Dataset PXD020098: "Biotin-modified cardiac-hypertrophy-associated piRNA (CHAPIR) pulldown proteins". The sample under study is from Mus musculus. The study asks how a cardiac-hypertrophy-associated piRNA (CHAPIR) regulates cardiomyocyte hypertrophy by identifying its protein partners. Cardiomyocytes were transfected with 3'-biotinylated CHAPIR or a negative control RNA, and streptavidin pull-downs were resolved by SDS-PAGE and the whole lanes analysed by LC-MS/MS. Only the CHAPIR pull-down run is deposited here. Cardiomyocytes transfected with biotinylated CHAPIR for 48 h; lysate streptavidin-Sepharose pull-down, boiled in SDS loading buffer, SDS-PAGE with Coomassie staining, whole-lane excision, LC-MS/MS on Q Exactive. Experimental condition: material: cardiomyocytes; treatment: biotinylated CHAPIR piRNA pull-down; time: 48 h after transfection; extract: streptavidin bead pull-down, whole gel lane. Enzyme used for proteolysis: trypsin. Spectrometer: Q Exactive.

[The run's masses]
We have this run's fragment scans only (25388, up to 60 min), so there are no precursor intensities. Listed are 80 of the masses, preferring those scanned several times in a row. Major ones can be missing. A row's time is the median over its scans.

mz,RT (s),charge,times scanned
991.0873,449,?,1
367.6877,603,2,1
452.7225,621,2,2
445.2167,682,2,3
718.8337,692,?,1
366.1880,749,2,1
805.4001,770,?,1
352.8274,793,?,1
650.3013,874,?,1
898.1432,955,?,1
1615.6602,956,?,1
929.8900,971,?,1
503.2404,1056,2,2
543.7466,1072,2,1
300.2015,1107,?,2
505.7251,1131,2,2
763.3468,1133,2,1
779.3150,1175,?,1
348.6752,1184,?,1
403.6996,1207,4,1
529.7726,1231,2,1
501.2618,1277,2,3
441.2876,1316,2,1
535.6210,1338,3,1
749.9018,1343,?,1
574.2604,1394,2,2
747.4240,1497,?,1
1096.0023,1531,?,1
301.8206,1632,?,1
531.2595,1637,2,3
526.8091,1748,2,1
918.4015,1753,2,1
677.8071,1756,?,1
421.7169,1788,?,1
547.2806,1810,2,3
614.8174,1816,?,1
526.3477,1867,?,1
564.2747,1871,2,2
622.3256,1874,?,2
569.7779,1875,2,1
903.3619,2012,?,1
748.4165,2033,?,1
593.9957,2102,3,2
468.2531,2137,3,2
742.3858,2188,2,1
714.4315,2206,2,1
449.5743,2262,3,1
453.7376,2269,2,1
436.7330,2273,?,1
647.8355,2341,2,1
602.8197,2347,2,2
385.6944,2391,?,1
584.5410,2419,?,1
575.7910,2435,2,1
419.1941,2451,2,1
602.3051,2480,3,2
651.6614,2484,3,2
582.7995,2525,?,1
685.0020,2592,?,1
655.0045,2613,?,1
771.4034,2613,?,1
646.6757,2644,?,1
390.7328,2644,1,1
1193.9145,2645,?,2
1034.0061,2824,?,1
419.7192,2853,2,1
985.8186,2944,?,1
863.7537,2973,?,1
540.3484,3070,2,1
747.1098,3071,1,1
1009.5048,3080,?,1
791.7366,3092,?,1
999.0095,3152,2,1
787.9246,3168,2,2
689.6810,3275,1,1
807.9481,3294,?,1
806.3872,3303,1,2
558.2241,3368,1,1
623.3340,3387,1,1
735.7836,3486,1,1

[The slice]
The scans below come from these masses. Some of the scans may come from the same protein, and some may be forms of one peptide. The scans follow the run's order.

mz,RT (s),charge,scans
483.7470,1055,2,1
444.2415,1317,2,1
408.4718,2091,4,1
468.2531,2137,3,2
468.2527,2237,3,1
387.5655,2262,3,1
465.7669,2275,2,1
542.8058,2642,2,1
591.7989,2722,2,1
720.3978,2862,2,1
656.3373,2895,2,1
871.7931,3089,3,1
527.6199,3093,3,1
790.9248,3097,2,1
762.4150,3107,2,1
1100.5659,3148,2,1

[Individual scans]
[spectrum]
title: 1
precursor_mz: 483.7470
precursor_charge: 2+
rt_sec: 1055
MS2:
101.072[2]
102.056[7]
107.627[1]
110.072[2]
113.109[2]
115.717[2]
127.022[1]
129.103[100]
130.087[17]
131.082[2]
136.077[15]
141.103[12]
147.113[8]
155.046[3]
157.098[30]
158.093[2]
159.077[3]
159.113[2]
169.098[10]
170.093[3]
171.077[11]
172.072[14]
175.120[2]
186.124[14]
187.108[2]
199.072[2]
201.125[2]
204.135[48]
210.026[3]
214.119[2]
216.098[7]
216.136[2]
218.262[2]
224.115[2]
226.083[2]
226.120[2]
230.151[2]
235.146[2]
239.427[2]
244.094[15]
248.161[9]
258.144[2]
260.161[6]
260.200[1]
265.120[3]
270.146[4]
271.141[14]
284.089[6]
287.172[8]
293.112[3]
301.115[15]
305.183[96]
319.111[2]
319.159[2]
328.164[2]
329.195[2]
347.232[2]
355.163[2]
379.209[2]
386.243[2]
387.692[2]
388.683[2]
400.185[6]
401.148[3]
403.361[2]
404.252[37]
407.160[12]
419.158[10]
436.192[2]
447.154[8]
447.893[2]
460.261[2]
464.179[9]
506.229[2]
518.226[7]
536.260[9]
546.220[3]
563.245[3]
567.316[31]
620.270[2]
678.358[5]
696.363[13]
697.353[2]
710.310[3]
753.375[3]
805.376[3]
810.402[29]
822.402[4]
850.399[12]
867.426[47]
Ion assignments: -
Top hit: no reliable match

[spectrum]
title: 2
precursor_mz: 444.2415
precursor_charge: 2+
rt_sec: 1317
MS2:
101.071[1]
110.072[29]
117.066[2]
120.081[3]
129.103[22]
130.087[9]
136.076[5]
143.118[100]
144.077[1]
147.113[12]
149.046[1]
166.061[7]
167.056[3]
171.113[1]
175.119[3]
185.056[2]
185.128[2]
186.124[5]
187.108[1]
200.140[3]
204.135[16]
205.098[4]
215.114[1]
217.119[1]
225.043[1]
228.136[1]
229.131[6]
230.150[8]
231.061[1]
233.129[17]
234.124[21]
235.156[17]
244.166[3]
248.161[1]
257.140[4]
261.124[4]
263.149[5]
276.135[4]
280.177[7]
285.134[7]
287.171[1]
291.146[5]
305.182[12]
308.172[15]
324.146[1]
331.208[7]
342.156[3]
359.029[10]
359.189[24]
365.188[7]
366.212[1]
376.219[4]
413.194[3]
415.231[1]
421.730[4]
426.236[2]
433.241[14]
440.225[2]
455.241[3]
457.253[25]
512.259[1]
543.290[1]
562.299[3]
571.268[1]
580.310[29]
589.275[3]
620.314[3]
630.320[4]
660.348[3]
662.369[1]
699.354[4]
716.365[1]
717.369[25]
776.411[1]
Ion assignments: y1 (147.113), y2 (204.135), y3 (305.182), y4 (376.219), y5 (433.241), y6 (580.310), y7 (717.369), y7 2+ (359.189), b1 (171.113), b2 (308.172), b3 (455.241), b4 (512.259), y1-H2O (129.103), y1-NH3 (130.087), y2-H2O (186.124), y2-NH3 (187.108), y3-H2O (287.171), y5-H2O (415.231), y6-H2O (562.299), y7-H2O (699.354), a1 (143.118), a2 (280.177), internal-FG (205.098), internal-HF-CO (257.140), internal-FGA (276.135), internal-HF (285.134), internal-HFG (342.156), internal-HFGA (413.194), imm(H) (110.072), imm(F) (120.081)
Top hit: [Carbamidomethyl]-IHFGATGK, probability 90%

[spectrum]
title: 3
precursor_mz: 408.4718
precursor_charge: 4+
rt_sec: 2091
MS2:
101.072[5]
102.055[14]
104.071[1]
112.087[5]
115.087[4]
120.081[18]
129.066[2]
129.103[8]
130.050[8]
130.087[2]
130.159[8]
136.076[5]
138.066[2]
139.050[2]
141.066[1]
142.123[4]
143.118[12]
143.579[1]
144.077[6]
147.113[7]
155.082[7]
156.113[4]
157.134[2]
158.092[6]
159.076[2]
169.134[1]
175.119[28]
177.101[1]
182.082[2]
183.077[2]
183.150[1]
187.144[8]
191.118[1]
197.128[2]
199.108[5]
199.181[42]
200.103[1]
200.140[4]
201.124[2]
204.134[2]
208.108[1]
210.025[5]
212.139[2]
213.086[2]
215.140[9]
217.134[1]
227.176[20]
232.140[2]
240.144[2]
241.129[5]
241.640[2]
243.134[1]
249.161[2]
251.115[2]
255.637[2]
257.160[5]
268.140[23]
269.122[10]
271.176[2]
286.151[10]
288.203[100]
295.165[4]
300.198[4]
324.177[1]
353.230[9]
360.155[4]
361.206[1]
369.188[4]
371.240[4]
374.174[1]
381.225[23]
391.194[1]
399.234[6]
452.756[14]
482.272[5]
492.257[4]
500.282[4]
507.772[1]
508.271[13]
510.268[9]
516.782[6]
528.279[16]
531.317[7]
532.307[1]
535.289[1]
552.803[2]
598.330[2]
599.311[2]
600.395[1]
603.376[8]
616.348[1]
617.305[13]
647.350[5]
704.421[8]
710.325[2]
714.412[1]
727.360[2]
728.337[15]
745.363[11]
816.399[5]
Ion assignments: y1 (175.119), y2 (288.203), y5 (647.350), y5 2+ (324.177), y7 2+ (452.756), y8 2+ (516.782), b2 (286.151), b2 2+ (143.579), b3 (399.234), b4 (528.279), b5 (599.311), y1-NH3 (158.092), y2-NH3 (271.176), y8-H2O 2+ (507.772), y8-NH3 2+ (508.271), b2-H2O (268.140), b2-NH3 (269.122), b3-H2O (381.225), b3-H2O 2+ (191.118), b4-H2O (510.268), b4-H2O 2+ (255.637), a1 (102.055), a3 (371.240), a4 (500.282), internal-AQ (200.103), internal-LE-CO (215.140), internal-LE (243.134), internal-PFD (360.155), imm(Q) (101.072), imm(R-NH3) (112.087), imm(F) (120.081)
Top hit: ERLEAQTRPFDIR, probability 99%

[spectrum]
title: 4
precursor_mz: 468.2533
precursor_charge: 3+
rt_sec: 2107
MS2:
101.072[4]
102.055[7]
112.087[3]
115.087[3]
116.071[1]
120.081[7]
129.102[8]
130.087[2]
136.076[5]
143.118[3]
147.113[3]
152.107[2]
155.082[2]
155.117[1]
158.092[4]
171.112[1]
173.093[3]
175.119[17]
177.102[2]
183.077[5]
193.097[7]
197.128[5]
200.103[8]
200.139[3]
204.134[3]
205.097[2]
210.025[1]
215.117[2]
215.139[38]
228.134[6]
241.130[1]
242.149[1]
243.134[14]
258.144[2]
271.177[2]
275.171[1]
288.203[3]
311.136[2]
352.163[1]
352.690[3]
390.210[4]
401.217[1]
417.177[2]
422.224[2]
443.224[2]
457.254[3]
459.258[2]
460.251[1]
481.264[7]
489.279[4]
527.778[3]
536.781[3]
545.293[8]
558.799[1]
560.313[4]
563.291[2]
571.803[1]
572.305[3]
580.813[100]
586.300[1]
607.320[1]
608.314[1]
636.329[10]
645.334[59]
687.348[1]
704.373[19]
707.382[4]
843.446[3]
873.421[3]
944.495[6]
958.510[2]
Ion assignments: y1 (175.119), y2 (288.203), y3 (460.251), y4 (607.320), y5 (704.373), y5 2+ (352.690), y7 2+ (481.264), y8 2+ (545.293), y9 2+ (580.813), y10 2+ (645.334), b2 (243.134), y1-NH3 (158.092), y2-NH3 (271.177), y3-NH3 (443.224), y5-NH3 (687.348), y6-NH3 (843.446), y6-NH3 2+ (422.224), y7-NH3 (944.495), y8-NH3 2+ (536.781), y9-H2O 2+ (571.803), y9-NH3 2+ (572.305), y10-H2O 2+ (636.329), b7-NH3 2+ (390.210), a2 (215.139), internal-AQ (200.103), internal-PFD[Carbamidomethyl] (417.177), internal-AQTR (457.254), imm(Q) (101.072), imm(E) (102.055), imm(R-NH3) (112.087), imm(F) (120.081)
Top hit: LEAQTRPFD[Carbamidomethyl]IR, probability 90%

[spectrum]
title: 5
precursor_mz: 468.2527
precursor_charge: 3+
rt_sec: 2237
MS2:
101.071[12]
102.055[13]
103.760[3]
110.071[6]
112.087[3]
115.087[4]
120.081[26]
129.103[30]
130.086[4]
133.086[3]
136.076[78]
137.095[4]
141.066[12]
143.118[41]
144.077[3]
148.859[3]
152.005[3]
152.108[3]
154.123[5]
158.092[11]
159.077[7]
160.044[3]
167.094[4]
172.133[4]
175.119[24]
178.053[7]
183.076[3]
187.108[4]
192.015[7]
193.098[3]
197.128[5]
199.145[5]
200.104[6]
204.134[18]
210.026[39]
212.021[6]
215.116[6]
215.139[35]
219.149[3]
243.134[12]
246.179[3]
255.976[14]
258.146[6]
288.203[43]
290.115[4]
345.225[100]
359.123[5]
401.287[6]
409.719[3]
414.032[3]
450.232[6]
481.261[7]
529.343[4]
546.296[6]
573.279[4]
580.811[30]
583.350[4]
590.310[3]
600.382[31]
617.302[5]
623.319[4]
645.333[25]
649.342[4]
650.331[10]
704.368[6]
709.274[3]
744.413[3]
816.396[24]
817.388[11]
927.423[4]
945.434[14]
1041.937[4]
The same precursor as scan 4, but 2 min later. Shared peaks include that scan's b2, y1, y2, y5, y7 2+, y9 2+ and y10 2+.
Ion assignments: y1 (175.119), y2 (288.203), y5 (704.368), y7 2+ (481.261), y9 2+ (580.811), y10 2+ (645.333), b2 (243.134), y1-NH3 (158.092), a2 (215.139), internal-RPFD[Carbamidomethyl] (573.279), imm(Q) (101.071), imm(E) (102.055), imm(R-NH3) (112.087), imm(F) (120.081)
Top hit: LEAQTRPFD[Carbamidomethyl]IR, probability 70%

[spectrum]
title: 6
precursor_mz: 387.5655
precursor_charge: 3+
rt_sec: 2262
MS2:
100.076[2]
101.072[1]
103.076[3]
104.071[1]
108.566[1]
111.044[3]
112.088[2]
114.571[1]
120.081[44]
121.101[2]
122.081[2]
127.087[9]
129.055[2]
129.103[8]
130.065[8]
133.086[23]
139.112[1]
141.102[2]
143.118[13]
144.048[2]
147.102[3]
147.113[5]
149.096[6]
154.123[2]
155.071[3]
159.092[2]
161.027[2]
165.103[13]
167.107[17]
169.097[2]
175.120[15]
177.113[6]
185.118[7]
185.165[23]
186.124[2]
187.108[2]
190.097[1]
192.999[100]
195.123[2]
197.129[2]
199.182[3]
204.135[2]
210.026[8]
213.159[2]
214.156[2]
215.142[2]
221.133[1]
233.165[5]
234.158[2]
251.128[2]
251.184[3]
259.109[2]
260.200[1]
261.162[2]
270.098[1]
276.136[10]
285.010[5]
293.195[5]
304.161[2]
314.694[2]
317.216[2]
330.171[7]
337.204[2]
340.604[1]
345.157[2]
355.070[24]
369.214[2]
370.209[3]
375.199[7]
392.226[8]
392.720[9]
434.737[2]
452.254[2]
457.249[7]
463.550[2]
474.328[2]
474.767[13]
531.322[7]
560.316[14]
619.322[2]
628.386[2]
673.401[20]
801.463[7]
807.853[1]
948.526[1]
Ion assignments: y1 (175.120), y2 (304.161), y3 (375.199), y4 (560.316), y5 (673.401), y5 2+ (337.204), y6 (801.463), y7 (948.526), y7 2+ (474.767), b2 (213.159), y6-H2O 2+ (392.226), y6-NH3 2+ (392.720), a2 (185.165), imm(Q) (101.072), imm(R-NH3) (112.088), imm(F) (120.081)
Top hit: VIFQLK[Carbamidomethyl]AER, probability 90%

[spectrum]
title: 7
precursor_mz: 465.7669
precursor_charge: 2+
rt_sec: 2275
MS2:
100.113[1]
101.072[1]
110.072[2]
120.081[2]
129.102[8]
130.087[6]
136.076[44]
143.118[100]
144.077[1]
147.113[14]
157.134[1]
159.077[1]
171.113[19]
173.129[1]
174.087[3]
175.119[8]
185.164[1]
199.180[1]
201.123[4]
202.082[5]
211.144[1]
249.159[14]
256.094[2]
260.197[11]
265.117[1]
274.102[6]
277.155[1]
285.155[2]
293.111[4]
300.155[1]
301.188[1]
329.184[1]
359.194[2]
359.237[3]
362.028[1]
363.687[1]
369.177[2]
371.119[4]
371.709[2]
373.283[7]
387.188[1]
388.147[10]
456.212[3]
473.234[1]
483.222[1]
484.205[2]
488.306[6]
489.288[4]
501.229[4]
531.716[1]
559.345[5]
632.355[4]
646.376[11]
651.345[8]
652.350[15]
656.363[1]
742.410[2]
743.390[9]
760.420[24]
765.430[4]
Ion assignments: y1 (147.113), y2 (260.197), y3 (373.283), y4 (488.306), y5 (559.345), y6 (646.376), y7 (760.420), b2 (171.113), b3 (285.155), y1-H2O (129.102), y1-NH3 (130.087), y7-H2O (742.410), y7-NH3 (743.390), y7-H2O 2+ (371.709), a2 (143.118), internal-SA (159.077), internal-NS-CO (174.087), internal-NS (202.082), internal-SAD-H2O (256.094), internal-SAD (274.102), internal-ADL (300.155), internal-SADL (387.188), internal-NSAD (388.147)
Top hit: GLNSADLLK, probability 99%

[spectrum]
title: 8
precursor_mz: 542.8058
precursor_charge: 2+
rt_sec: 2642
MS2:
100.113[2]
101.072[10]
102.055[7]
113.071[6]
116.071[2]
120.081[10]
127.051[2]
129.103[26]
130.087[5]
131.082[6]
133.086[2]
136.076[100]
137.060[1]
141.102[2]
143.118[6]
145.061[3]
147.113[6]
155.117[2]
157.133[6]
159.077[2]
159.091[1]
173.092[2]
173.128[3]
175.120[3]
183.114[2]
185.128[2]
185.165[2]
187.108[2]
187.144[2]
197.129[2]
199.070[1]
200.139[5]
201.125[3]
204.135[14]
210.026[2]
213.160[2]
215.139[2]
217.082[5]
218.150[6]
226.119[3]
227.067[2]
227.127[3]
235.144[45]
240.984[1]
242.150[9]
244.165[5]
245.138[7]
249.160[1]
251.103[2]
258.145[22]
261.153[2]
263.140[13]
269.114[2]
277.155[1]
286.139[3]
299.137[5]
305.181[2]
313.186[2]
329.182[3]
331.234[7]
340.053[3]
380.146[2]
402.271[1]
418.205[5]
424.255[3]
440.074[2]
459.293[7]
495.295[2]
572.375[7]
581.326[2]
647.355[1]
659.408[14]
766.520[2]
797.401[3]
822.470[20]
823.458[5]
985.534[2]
Ion assignments: y1 (147.113), y2 (218.150), y3 (331.234), y4 (402.271), y5 (459.293), y6 (572.375), y7 (659.408), y8 (822.470), y9 (985.534), b2 (263.140), y1-H2O (129.103), y1-NH3 (130.087), y2-H2O (200.139), y2-NH3 (201.125), a2 (235.144), internal-AL-CO (157.133), internal-AL (185.128), internal-IGA (242.150), internal-YS (251.103), internal-SIG (258.145), internal-GALA (313.186), internal-SIGA (329.182), imm(Y) (136.076)
Top hit: VYYSIGALAK, probability 99%

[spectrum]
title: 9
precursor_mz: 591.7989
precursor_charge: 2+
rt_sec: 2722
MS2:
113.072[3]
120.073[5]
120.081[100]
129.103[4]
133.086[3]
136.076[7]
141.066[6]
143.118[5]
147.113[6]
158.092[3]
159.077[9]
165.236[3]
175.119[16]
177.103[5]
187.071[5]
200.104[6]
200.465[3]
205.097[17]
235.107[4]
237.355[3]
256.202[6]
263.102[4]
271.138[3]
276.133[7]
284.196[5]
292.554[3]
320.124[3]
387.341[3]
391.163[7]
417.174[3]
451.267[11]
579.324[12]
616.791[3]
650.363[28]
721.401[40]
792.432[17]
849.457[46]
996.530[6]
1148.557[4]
Ion assignments: y1 (175.119), y3 (451.267), y4 (579.324), y5 (650.363), y6 (721.401), y7 (792.432), y8 (849.457), y9 (996.530), b2 (187.071), b4 (391.163), y1-NH3 (158.092), a2 (159.077), internal-FG-CO (177.103), internal-AQ (200.104), internal-FG (205.097), internal-DF-CO (235.107), internal-DF (263.102), internal-AAQ (271.138), internal-FGA (276.133), internal-DFG (320.124), imm(F) (120.081), imm(Y) (136.076)
Top hit: ADFGAAAQYLR, probability 99%

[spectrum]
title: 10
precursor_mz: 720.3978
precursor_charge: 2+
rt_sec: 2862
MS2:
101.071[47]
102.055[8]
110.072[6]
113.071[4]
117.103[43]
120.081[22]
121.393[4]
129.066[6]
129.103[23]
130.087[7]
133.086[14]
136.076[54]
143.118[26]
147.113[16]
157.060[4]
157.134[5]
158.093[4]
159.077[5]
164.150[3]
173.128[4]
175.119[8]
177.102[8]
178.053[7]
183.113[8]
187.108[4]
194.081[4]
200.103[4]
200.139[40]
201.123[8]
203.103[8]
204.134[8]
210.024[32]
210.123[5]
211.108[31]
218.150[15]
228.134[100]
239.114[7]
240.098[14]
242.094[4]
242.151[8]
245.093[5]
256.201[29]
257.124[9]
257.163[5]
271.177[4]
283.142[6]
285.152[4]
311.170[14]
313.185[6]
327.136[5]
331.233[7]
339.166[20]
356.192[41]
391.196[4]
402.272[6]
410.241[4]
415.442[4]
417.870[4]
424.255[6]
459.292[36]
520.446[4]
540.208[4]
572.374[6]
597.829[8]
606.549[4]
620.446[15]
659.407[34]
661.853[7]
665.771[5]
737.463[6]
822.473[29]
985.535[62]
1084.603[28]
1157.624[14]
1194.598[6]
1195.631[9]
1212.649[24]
Compared with scan 8, the neutral mass is about 355.18 Da heavier. The peaks in common include scan 8's y2, y3, y4, y5, y6, y7, y8 and y9.
Ion assignments: y1 (147.113), y2 (218.150), y3 (331.233), y4 (402.272), y5 (459.292), y6 (572.374), y7 (659.407), y8 (822.473), y9 (985.535), y10 (1084.603), y11 (1212.649), b2 (228.134), b3 (356.192), y1-H2O (129.103), y1-NH3 (130.087), y2-NH3 (201.123), y11-NH3 (1195.631), y11-H2O 2+ (597.829), y12-H2O 2+ (661.853), b2-H2O (210.123), b2-NH3 (211.108), b3-NH3 (339.166), a2 (200.139), internal-GA (129.066), internal-IGA (242.151), internal-QQ (257.124), internal-GALA (313.185), internal-YY (327.136), internal-QVY (391.196), imm(Q) (101.071), imm(Y) (136.076)
Top hit: VQQVYYSIGALAK, probability 99%

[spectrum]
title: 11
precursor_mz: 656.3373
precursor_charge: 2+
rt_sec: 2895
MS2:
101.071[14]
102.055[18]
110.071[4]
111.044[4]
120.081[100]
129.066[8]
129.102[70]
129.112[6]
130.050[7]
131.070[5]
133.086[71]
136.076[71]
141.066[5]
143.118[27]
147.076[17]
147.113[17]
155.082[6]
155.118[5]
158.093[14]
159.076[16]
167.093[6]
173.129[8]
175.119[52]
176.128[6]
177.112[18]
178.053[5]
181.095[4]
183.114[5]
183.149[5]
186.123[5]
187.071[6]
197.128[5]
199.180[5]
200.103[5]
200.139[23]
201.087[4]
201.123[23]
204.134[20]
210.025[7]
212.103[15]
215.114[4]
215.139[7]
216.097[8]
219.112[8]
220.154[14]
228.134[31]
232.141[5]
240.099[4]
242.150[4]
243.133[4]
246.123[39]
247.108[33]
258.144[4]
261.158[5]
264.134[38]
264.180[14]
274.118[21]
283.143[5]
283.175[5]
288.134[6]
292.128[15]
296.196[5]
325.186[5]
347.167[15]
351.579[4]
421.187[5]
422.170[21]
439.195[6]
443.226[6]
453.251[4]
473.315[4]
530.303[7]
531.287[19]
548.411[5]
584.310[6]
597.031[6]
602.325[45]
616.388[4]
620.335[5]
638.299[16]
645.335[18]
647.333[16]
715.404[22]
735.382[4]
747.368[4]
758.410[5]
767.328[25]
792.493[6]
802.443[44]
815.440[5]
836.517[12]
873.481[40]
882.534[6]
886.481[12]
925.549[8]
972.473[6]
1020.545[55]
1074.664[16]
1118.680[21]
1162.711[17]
Ion assignments: y1 (175.119), y3 (347.167), y5 (531.287), y6 (602.325), y7 (715.404), y8 (802.443), y9 (873.481), y10 (1020.545), b2 (292.128), b3 (439.195), y1-NH3 (158.093), y4-NH3 (443.226), y6-H2O (584.310), b2-H2O (274.118), b3-H2O (421.187), b3-NH3 (422.170), a1 (101.071), a2 (264.134), prec-H2O 2+ (647.333), internal-AS-H2O (141.066), internal-AS (159.076), internal-SI-CO (173.129), internal-SI-H2O (183.114), internal-SI (201.123), internal-FA (219.112), internal-AIG (242.150), imm(F) (120.081), imm(R) (129.112), imm(Y) (136.076)
Top hit: QYFASIAAIGDR, probability 99%

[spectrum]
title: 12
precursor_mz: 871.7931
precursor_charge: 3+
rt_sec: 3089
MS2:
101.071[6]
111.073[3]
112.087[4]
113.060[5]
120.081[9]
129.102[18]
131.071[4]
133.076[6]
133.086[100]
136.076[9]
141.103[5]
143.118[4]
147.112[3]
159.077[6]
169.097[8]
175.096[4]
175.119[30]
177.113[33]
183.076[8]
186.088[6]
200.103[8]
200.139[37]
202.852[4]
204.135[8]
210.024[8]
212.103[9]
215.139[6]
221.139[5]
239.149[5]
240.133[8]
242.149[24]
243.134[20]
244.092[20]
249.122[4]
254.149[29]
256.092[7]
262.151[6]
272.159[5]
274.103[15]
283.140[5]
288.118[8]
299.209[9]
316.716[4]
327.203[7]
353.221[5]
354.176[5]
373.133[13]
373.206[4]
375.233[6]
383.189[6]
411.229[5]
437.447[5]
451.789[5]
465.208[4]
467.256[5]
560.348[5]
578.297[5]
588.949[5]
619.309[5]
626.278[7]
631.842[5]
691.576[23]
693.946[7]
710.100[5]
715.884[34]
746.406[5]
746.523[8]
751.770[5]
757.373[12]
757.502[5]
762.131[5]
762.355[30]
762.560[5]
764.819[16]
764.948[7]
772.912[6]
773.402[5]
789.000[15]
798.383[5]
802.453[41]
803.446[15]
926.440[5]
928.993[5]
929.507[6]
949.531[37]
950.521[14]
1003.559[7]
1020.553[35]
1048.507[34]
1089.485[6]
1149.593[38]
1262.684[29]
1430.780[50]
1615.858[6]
Ion assignments: y1 (175.119), y3 (375.233), y4 (560.348), y7 (802.453), y8 (949.531), y9 (1020.553), y10 (1149.593), y11 (1262.684), y11 2+ (631.842), y13 (1430.780), y13 2+ (715.884), y14 2+ (772.912), y15 (1615.858), y17 2+ (928.993), b2 (159.077), b3 (272.159), b7 (757.373), b3-H2O (254.149), b4-H2O (383.189), b6-H2O (626.278), internal-ANP (283.140), internal-ANPA (354.176), internal-EDQ (373.133), imm(Q) (101.071), imm(R-NH3) (112.087), imm(F) (120.081)
Top hit: GTLEDQIIQANPALEAFGNAK[Carbamidomethyl]TVR, probability 90%

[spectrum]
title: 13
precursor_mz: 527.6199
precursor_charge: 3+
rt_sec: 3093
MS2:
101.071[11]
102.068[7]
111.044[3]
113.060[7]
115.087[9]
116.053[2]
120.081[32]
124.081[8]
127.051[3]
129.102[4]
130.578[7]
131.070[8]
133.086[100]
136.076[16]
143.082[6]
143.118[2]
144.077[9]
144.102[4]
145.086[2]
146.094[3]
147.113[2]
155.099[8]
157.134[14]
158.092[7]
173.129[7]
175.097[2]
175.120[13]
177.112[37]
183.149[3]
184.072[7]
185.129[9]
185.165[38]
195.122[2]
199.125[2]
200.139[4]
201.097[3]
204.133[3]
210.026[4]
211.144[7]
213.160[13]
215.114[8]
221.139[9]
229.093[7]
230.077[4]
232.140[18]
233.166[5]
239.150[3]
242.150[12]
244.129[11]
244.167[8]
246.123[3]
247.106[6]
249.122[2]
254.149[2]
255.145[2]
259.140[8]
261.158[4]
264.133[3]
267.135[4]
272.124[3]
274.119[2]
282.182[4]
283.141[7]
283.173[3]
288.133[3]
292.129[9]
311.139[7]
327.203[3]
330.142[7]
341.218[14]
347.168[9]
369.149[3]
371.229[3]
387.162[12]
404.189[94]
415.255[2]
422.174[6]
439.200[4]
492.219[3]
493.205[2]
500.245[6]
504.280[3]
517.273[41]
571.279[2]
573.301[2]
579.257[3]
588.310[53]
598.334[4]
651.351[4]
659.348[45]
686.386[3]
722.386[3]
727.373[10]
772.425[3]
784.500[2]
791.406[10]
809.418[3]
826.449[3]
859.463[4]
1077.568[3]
Ion assignments: y1 (175.120), y2 (347.168), y3 (404.189), y4 (517.273), y4 2+ (259.140), y5 (588.310), y6 (659.348), y7 (772.425), y8 (859.463), y10 (1077.568), b2 (213.160), b3 (341.218), b4 (504.280), b5 (651.351), b6 (722.386), b7 (809.418), y1-NH3 (158.092), y2-NH3 (330.142), y3-NH3 (387.162), y4-NH3 (500.245), y5-NH3 (571.279), b7-H2O (791.406), a2 (185.165), internal-AA-CO (115.087), internal-AA (143.082), internal-IA-CO (157.134), internal-IA (185.129), internal-GD[Carbamidomethyl] (230.077), internal-IQ (242.150), internal-QY-CO (264.133), internal-YF-CO (283.141), internal-QY (292.129), internal-YF (311.139), internal-QYF (439.200), imm(Q) (101.071), imm(F) (120.081), imm(Y) (136.076)
Top hit: VIQYFASIAAIGD[Carbamidomethyl]R, probability 70%

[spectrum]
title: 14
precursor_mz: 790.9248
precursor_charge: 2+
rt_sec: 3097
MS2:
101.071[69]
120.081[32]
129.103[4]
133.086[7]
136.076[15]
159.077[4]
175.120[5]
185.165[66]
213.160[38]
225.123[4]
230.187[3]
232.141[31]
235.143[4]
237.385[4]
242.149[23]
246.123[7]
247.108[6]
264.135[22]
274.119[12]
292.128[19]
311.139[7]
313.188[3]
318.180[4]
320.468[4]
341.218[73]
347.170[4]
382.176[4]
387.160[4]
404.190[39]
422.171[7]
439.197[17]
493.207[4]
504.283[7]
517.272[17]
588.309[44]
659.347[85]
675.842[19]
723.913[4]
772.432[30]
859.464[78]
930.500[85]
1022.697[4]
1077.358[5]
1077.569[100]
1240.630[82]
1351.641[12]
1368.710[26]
Ion assignments: y1 (175.120), y2 (347.170), y3 (404.190), y4 (517.272), y5 (588.309), y6 (659.347), y7 (772.432), y8 (859.464), y9 (930.500), y10 (1077.569), y11 (1240.630), b2 (213.160), b3 (341.218), b4 (504.283), y3-NH3 (387.160), y12-H2O 2+ (675.842), a2 (185.165), internal-AS (159.077), internal-IQ (242.149), internal-QY-CO (264.135), internal-QY (292.128), internal-YF (311.139), internal-AAIG (313.188), internal-YFA (382.176), internal-QYF (439.197), imm(Q) (101.071), imm(F) (120.081), imm(Y) (136.076)
Top hit: VIQYFASIAAIGD[Carbamidomethyl]R, probability 70%

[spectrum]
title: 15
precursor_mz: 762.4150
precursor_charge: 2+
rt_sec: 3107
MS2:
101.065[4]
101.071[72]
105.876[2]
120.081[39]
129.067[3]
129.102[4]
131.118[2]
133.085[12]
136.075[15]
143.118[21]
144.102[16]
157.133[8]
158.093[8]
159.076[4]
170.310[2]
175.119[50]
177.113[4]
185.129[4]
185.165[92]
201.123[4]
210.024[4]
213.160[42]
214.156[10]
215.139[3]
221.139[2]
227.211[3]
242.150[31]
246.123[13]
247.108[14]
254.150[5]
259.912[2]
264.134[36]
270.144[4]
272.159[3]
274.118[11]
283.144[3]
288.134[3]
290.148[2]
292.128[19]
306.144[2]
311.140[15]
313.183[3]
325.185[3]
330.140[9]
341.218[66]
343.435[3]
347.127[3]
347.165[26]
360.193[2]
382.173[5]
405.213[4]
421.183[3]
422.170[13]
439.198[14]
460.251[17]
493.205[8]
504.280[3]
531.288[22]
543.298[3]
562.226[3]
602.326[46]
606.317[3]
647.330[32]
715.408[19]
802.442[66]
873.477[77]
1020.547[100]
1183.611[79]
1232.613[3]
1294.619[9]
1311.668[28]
Compared with scan 11, the neutral mass is about 212.16 Da heavier. Recurring here: scan 11's y1, y3, y5, y6, y7, y8, y9 and y10. Moved by the same mass: scan 11's b2 to 504.280 (b4 here).
Ion assignments: y1 (175.119), y2 (290.148), y3 (347.165), y4 (460.251), y5 (531.288), y6 (602.326), y7 (715.408), y8 (802.442), y9 (873.477), y10 (1020.547), y11 (1183.611), y12 (1311.668), b2 (213.160), b3 (341.218), b4 (504.280), y1-NH3 (158.093), y3-NH3 (330.140), y12-H2O 2+ (647.330), a2 (185.165), internal-IA-CO (157.133), internal-AS (159.076), internal-IA (185.129), internal-SI (201.123), internal-IQ-CO (214.156), internal-IQ (242.150), internal-ASI-H2O (254.150), internal-QY-CO (264.134), internal-ASI (272.159), internal-YF-CO (283.144), internal-FAS-H2O (288.134), internal-QY (292.128), internal-FAS (306.144), internal-YF (311.140), internal-YFA (382.173), internal-IQY (405.213), internal-QYF (439.198), imm(Q) (101.071), imm(F) (120.081), imm(Y) (136.075)
Top hit: VIQYFASIAAIGDR, probability 99%

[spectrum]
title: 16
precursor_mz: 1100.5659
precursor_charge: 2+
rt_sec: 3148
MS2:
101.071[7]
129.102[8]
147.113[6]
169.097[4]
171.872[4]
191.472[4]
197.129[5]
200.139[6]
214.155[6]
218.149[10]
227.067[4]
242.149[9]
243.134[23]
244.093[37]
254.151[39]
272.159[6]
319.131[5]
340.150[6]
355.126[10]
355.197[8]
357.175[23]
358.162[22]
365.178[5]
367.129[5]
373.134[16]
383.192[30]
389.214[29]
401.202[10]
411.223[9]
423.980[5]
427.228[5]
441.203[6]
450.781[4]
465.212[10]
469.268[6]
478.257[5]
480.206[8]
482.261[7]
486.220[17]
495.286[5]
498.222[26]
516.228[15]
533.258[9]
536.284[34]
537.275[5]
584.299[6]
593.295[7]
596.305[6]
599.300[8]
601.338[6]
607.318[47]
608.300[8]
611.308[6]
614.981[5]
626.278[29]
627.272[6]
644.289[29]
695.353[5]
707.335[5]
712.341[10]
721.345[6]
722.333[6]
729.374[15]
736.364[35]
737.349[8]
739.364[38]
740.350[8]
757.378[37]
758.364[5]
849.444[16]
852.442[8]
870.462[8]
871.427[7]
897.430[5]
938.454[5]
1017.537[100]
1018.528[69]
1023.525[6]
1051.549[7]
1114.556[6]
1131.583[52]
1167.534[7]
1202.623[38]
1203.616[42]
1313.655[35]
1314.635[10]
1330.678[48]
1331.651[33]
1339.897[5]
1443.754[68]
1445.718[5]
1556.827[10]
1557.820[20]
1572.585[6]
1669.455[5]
Against scan 12, this peptide measures about 413.24 Da lighter. Shared peaks include that scan's b3 and b7. Moved by the same mass: scan 12's y4 to 147.113 (y1 here), y7 to 389.214 (y4 here), y8 to 536.284 (y5 here), y9 to 607.318 (y6 here), y10 to 736.364 (y7 here).
Ion assignments: y1 (147.113), y2 (218.149), y4 (389.214), y5 (536.284), y6 (607.318), y7 (736.364), y8 (849.444), y10 (1017.537), y11 (1131.583), y12 (1202.623), y13 (1330.678), y14 (1443.754), y15 (1556.827), b3 (272.159), b4 (401.202), b5 (516.228), b6 (644.289), b7 (757.378), b8 (870.462), y1-H2O (129.102), y2-H2O (200.139), y11-NH3 (1114.556), y12-NH3 2+ (593.295), y13-NH3 (1313.655), b3-H2O (254.151), b4-H2O (383.192), b5-H2O (498.222), b6-H2O (626.278), b6-NH3 (627.272), b7-H2O (739.364), b7-NH3 (740.350), b8-H2O (852.442), b10-H2O (1051.549), a7 (729.374), internal-PA (169.097), internal-QI-CO (214.155), internal-QI (242.149), internal-LE (243.134), internal-DQ (244.093), internal-LED-H2O (340.150), internal-EDQ-H2O (355.126), internal-DQI (357.175), internal-LED (358.162), internal-EDQ (373.134), internal-PALE (411.223), internal-IQAN (427.228), internal-PALEA (482.261), internal-LEDQ (486.220), imm(Q) (101.071)
Top hit: GTLEDQIIQANPALEAFGNAK, probability 99%

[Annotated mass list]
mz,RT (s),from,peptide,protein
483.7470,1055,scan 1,no label,-
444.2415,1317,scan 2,[Carbamidomethyl]-IHFGATGK,Myh6 (or a close relative)
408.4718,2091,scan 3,ERLEAQTRPFDIR,Myh6
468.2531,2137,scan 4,LEAQTRPFD[Carbamidomethyl]IR,Myh6
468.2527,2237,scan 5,LEAQTRPFD[Carbamidomethyl]IR (uncertain),"Myh6, if the peptide is right"
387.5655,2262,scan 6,VIFQLK[Carbamidomethyl]AER,Myh6 (or a close relative)
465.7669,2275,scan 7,GLNSADLLK,Myh6 (or a close relative)
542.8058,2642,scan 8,VYYSIGALAK,Myh6
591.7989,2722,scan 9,ADFGAAAQYLR,Myh6
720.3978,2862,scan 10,VQQVYYSIGALAK,Myh6
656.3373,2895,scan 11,QYFASIAAIGDR,Myh6
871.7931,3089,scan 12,GTLEDQIIQANPALEAFGNAK[Carbamidomethyl]TVR,Myh6 (or a close relative)
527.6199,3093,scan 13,VIQYFASIAAIGD[Carbamidomethyl]R (uncertain),"Myh6, if the peptide is right"
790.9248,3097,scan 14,VIQYFASIAAIGD[Carbamidomethyl]R (uncertain),"Myh6, if the peptide is right"
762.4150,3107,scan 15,VIQYFASIAAIGDR,Myh6
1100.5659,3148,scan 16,GTLEDQIIQANPALEAFGNAK,Myh6 (or a close relative)

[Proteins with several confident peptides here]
- Scans 2, 3, 4, 6, 7, 8, 9, 10, 11, 12, 15 and 16: 12 peptides of Myosin-6 (Myh6, Q02566). These scans cover residues 7-17, 22-34, 191-204, 215-238, 251-258, 274-282, 390-398 and 418-430 of its 1938 residues. 5 of the peptides could also come from a close relative. Scans 5, 13 and 14 may belong here too.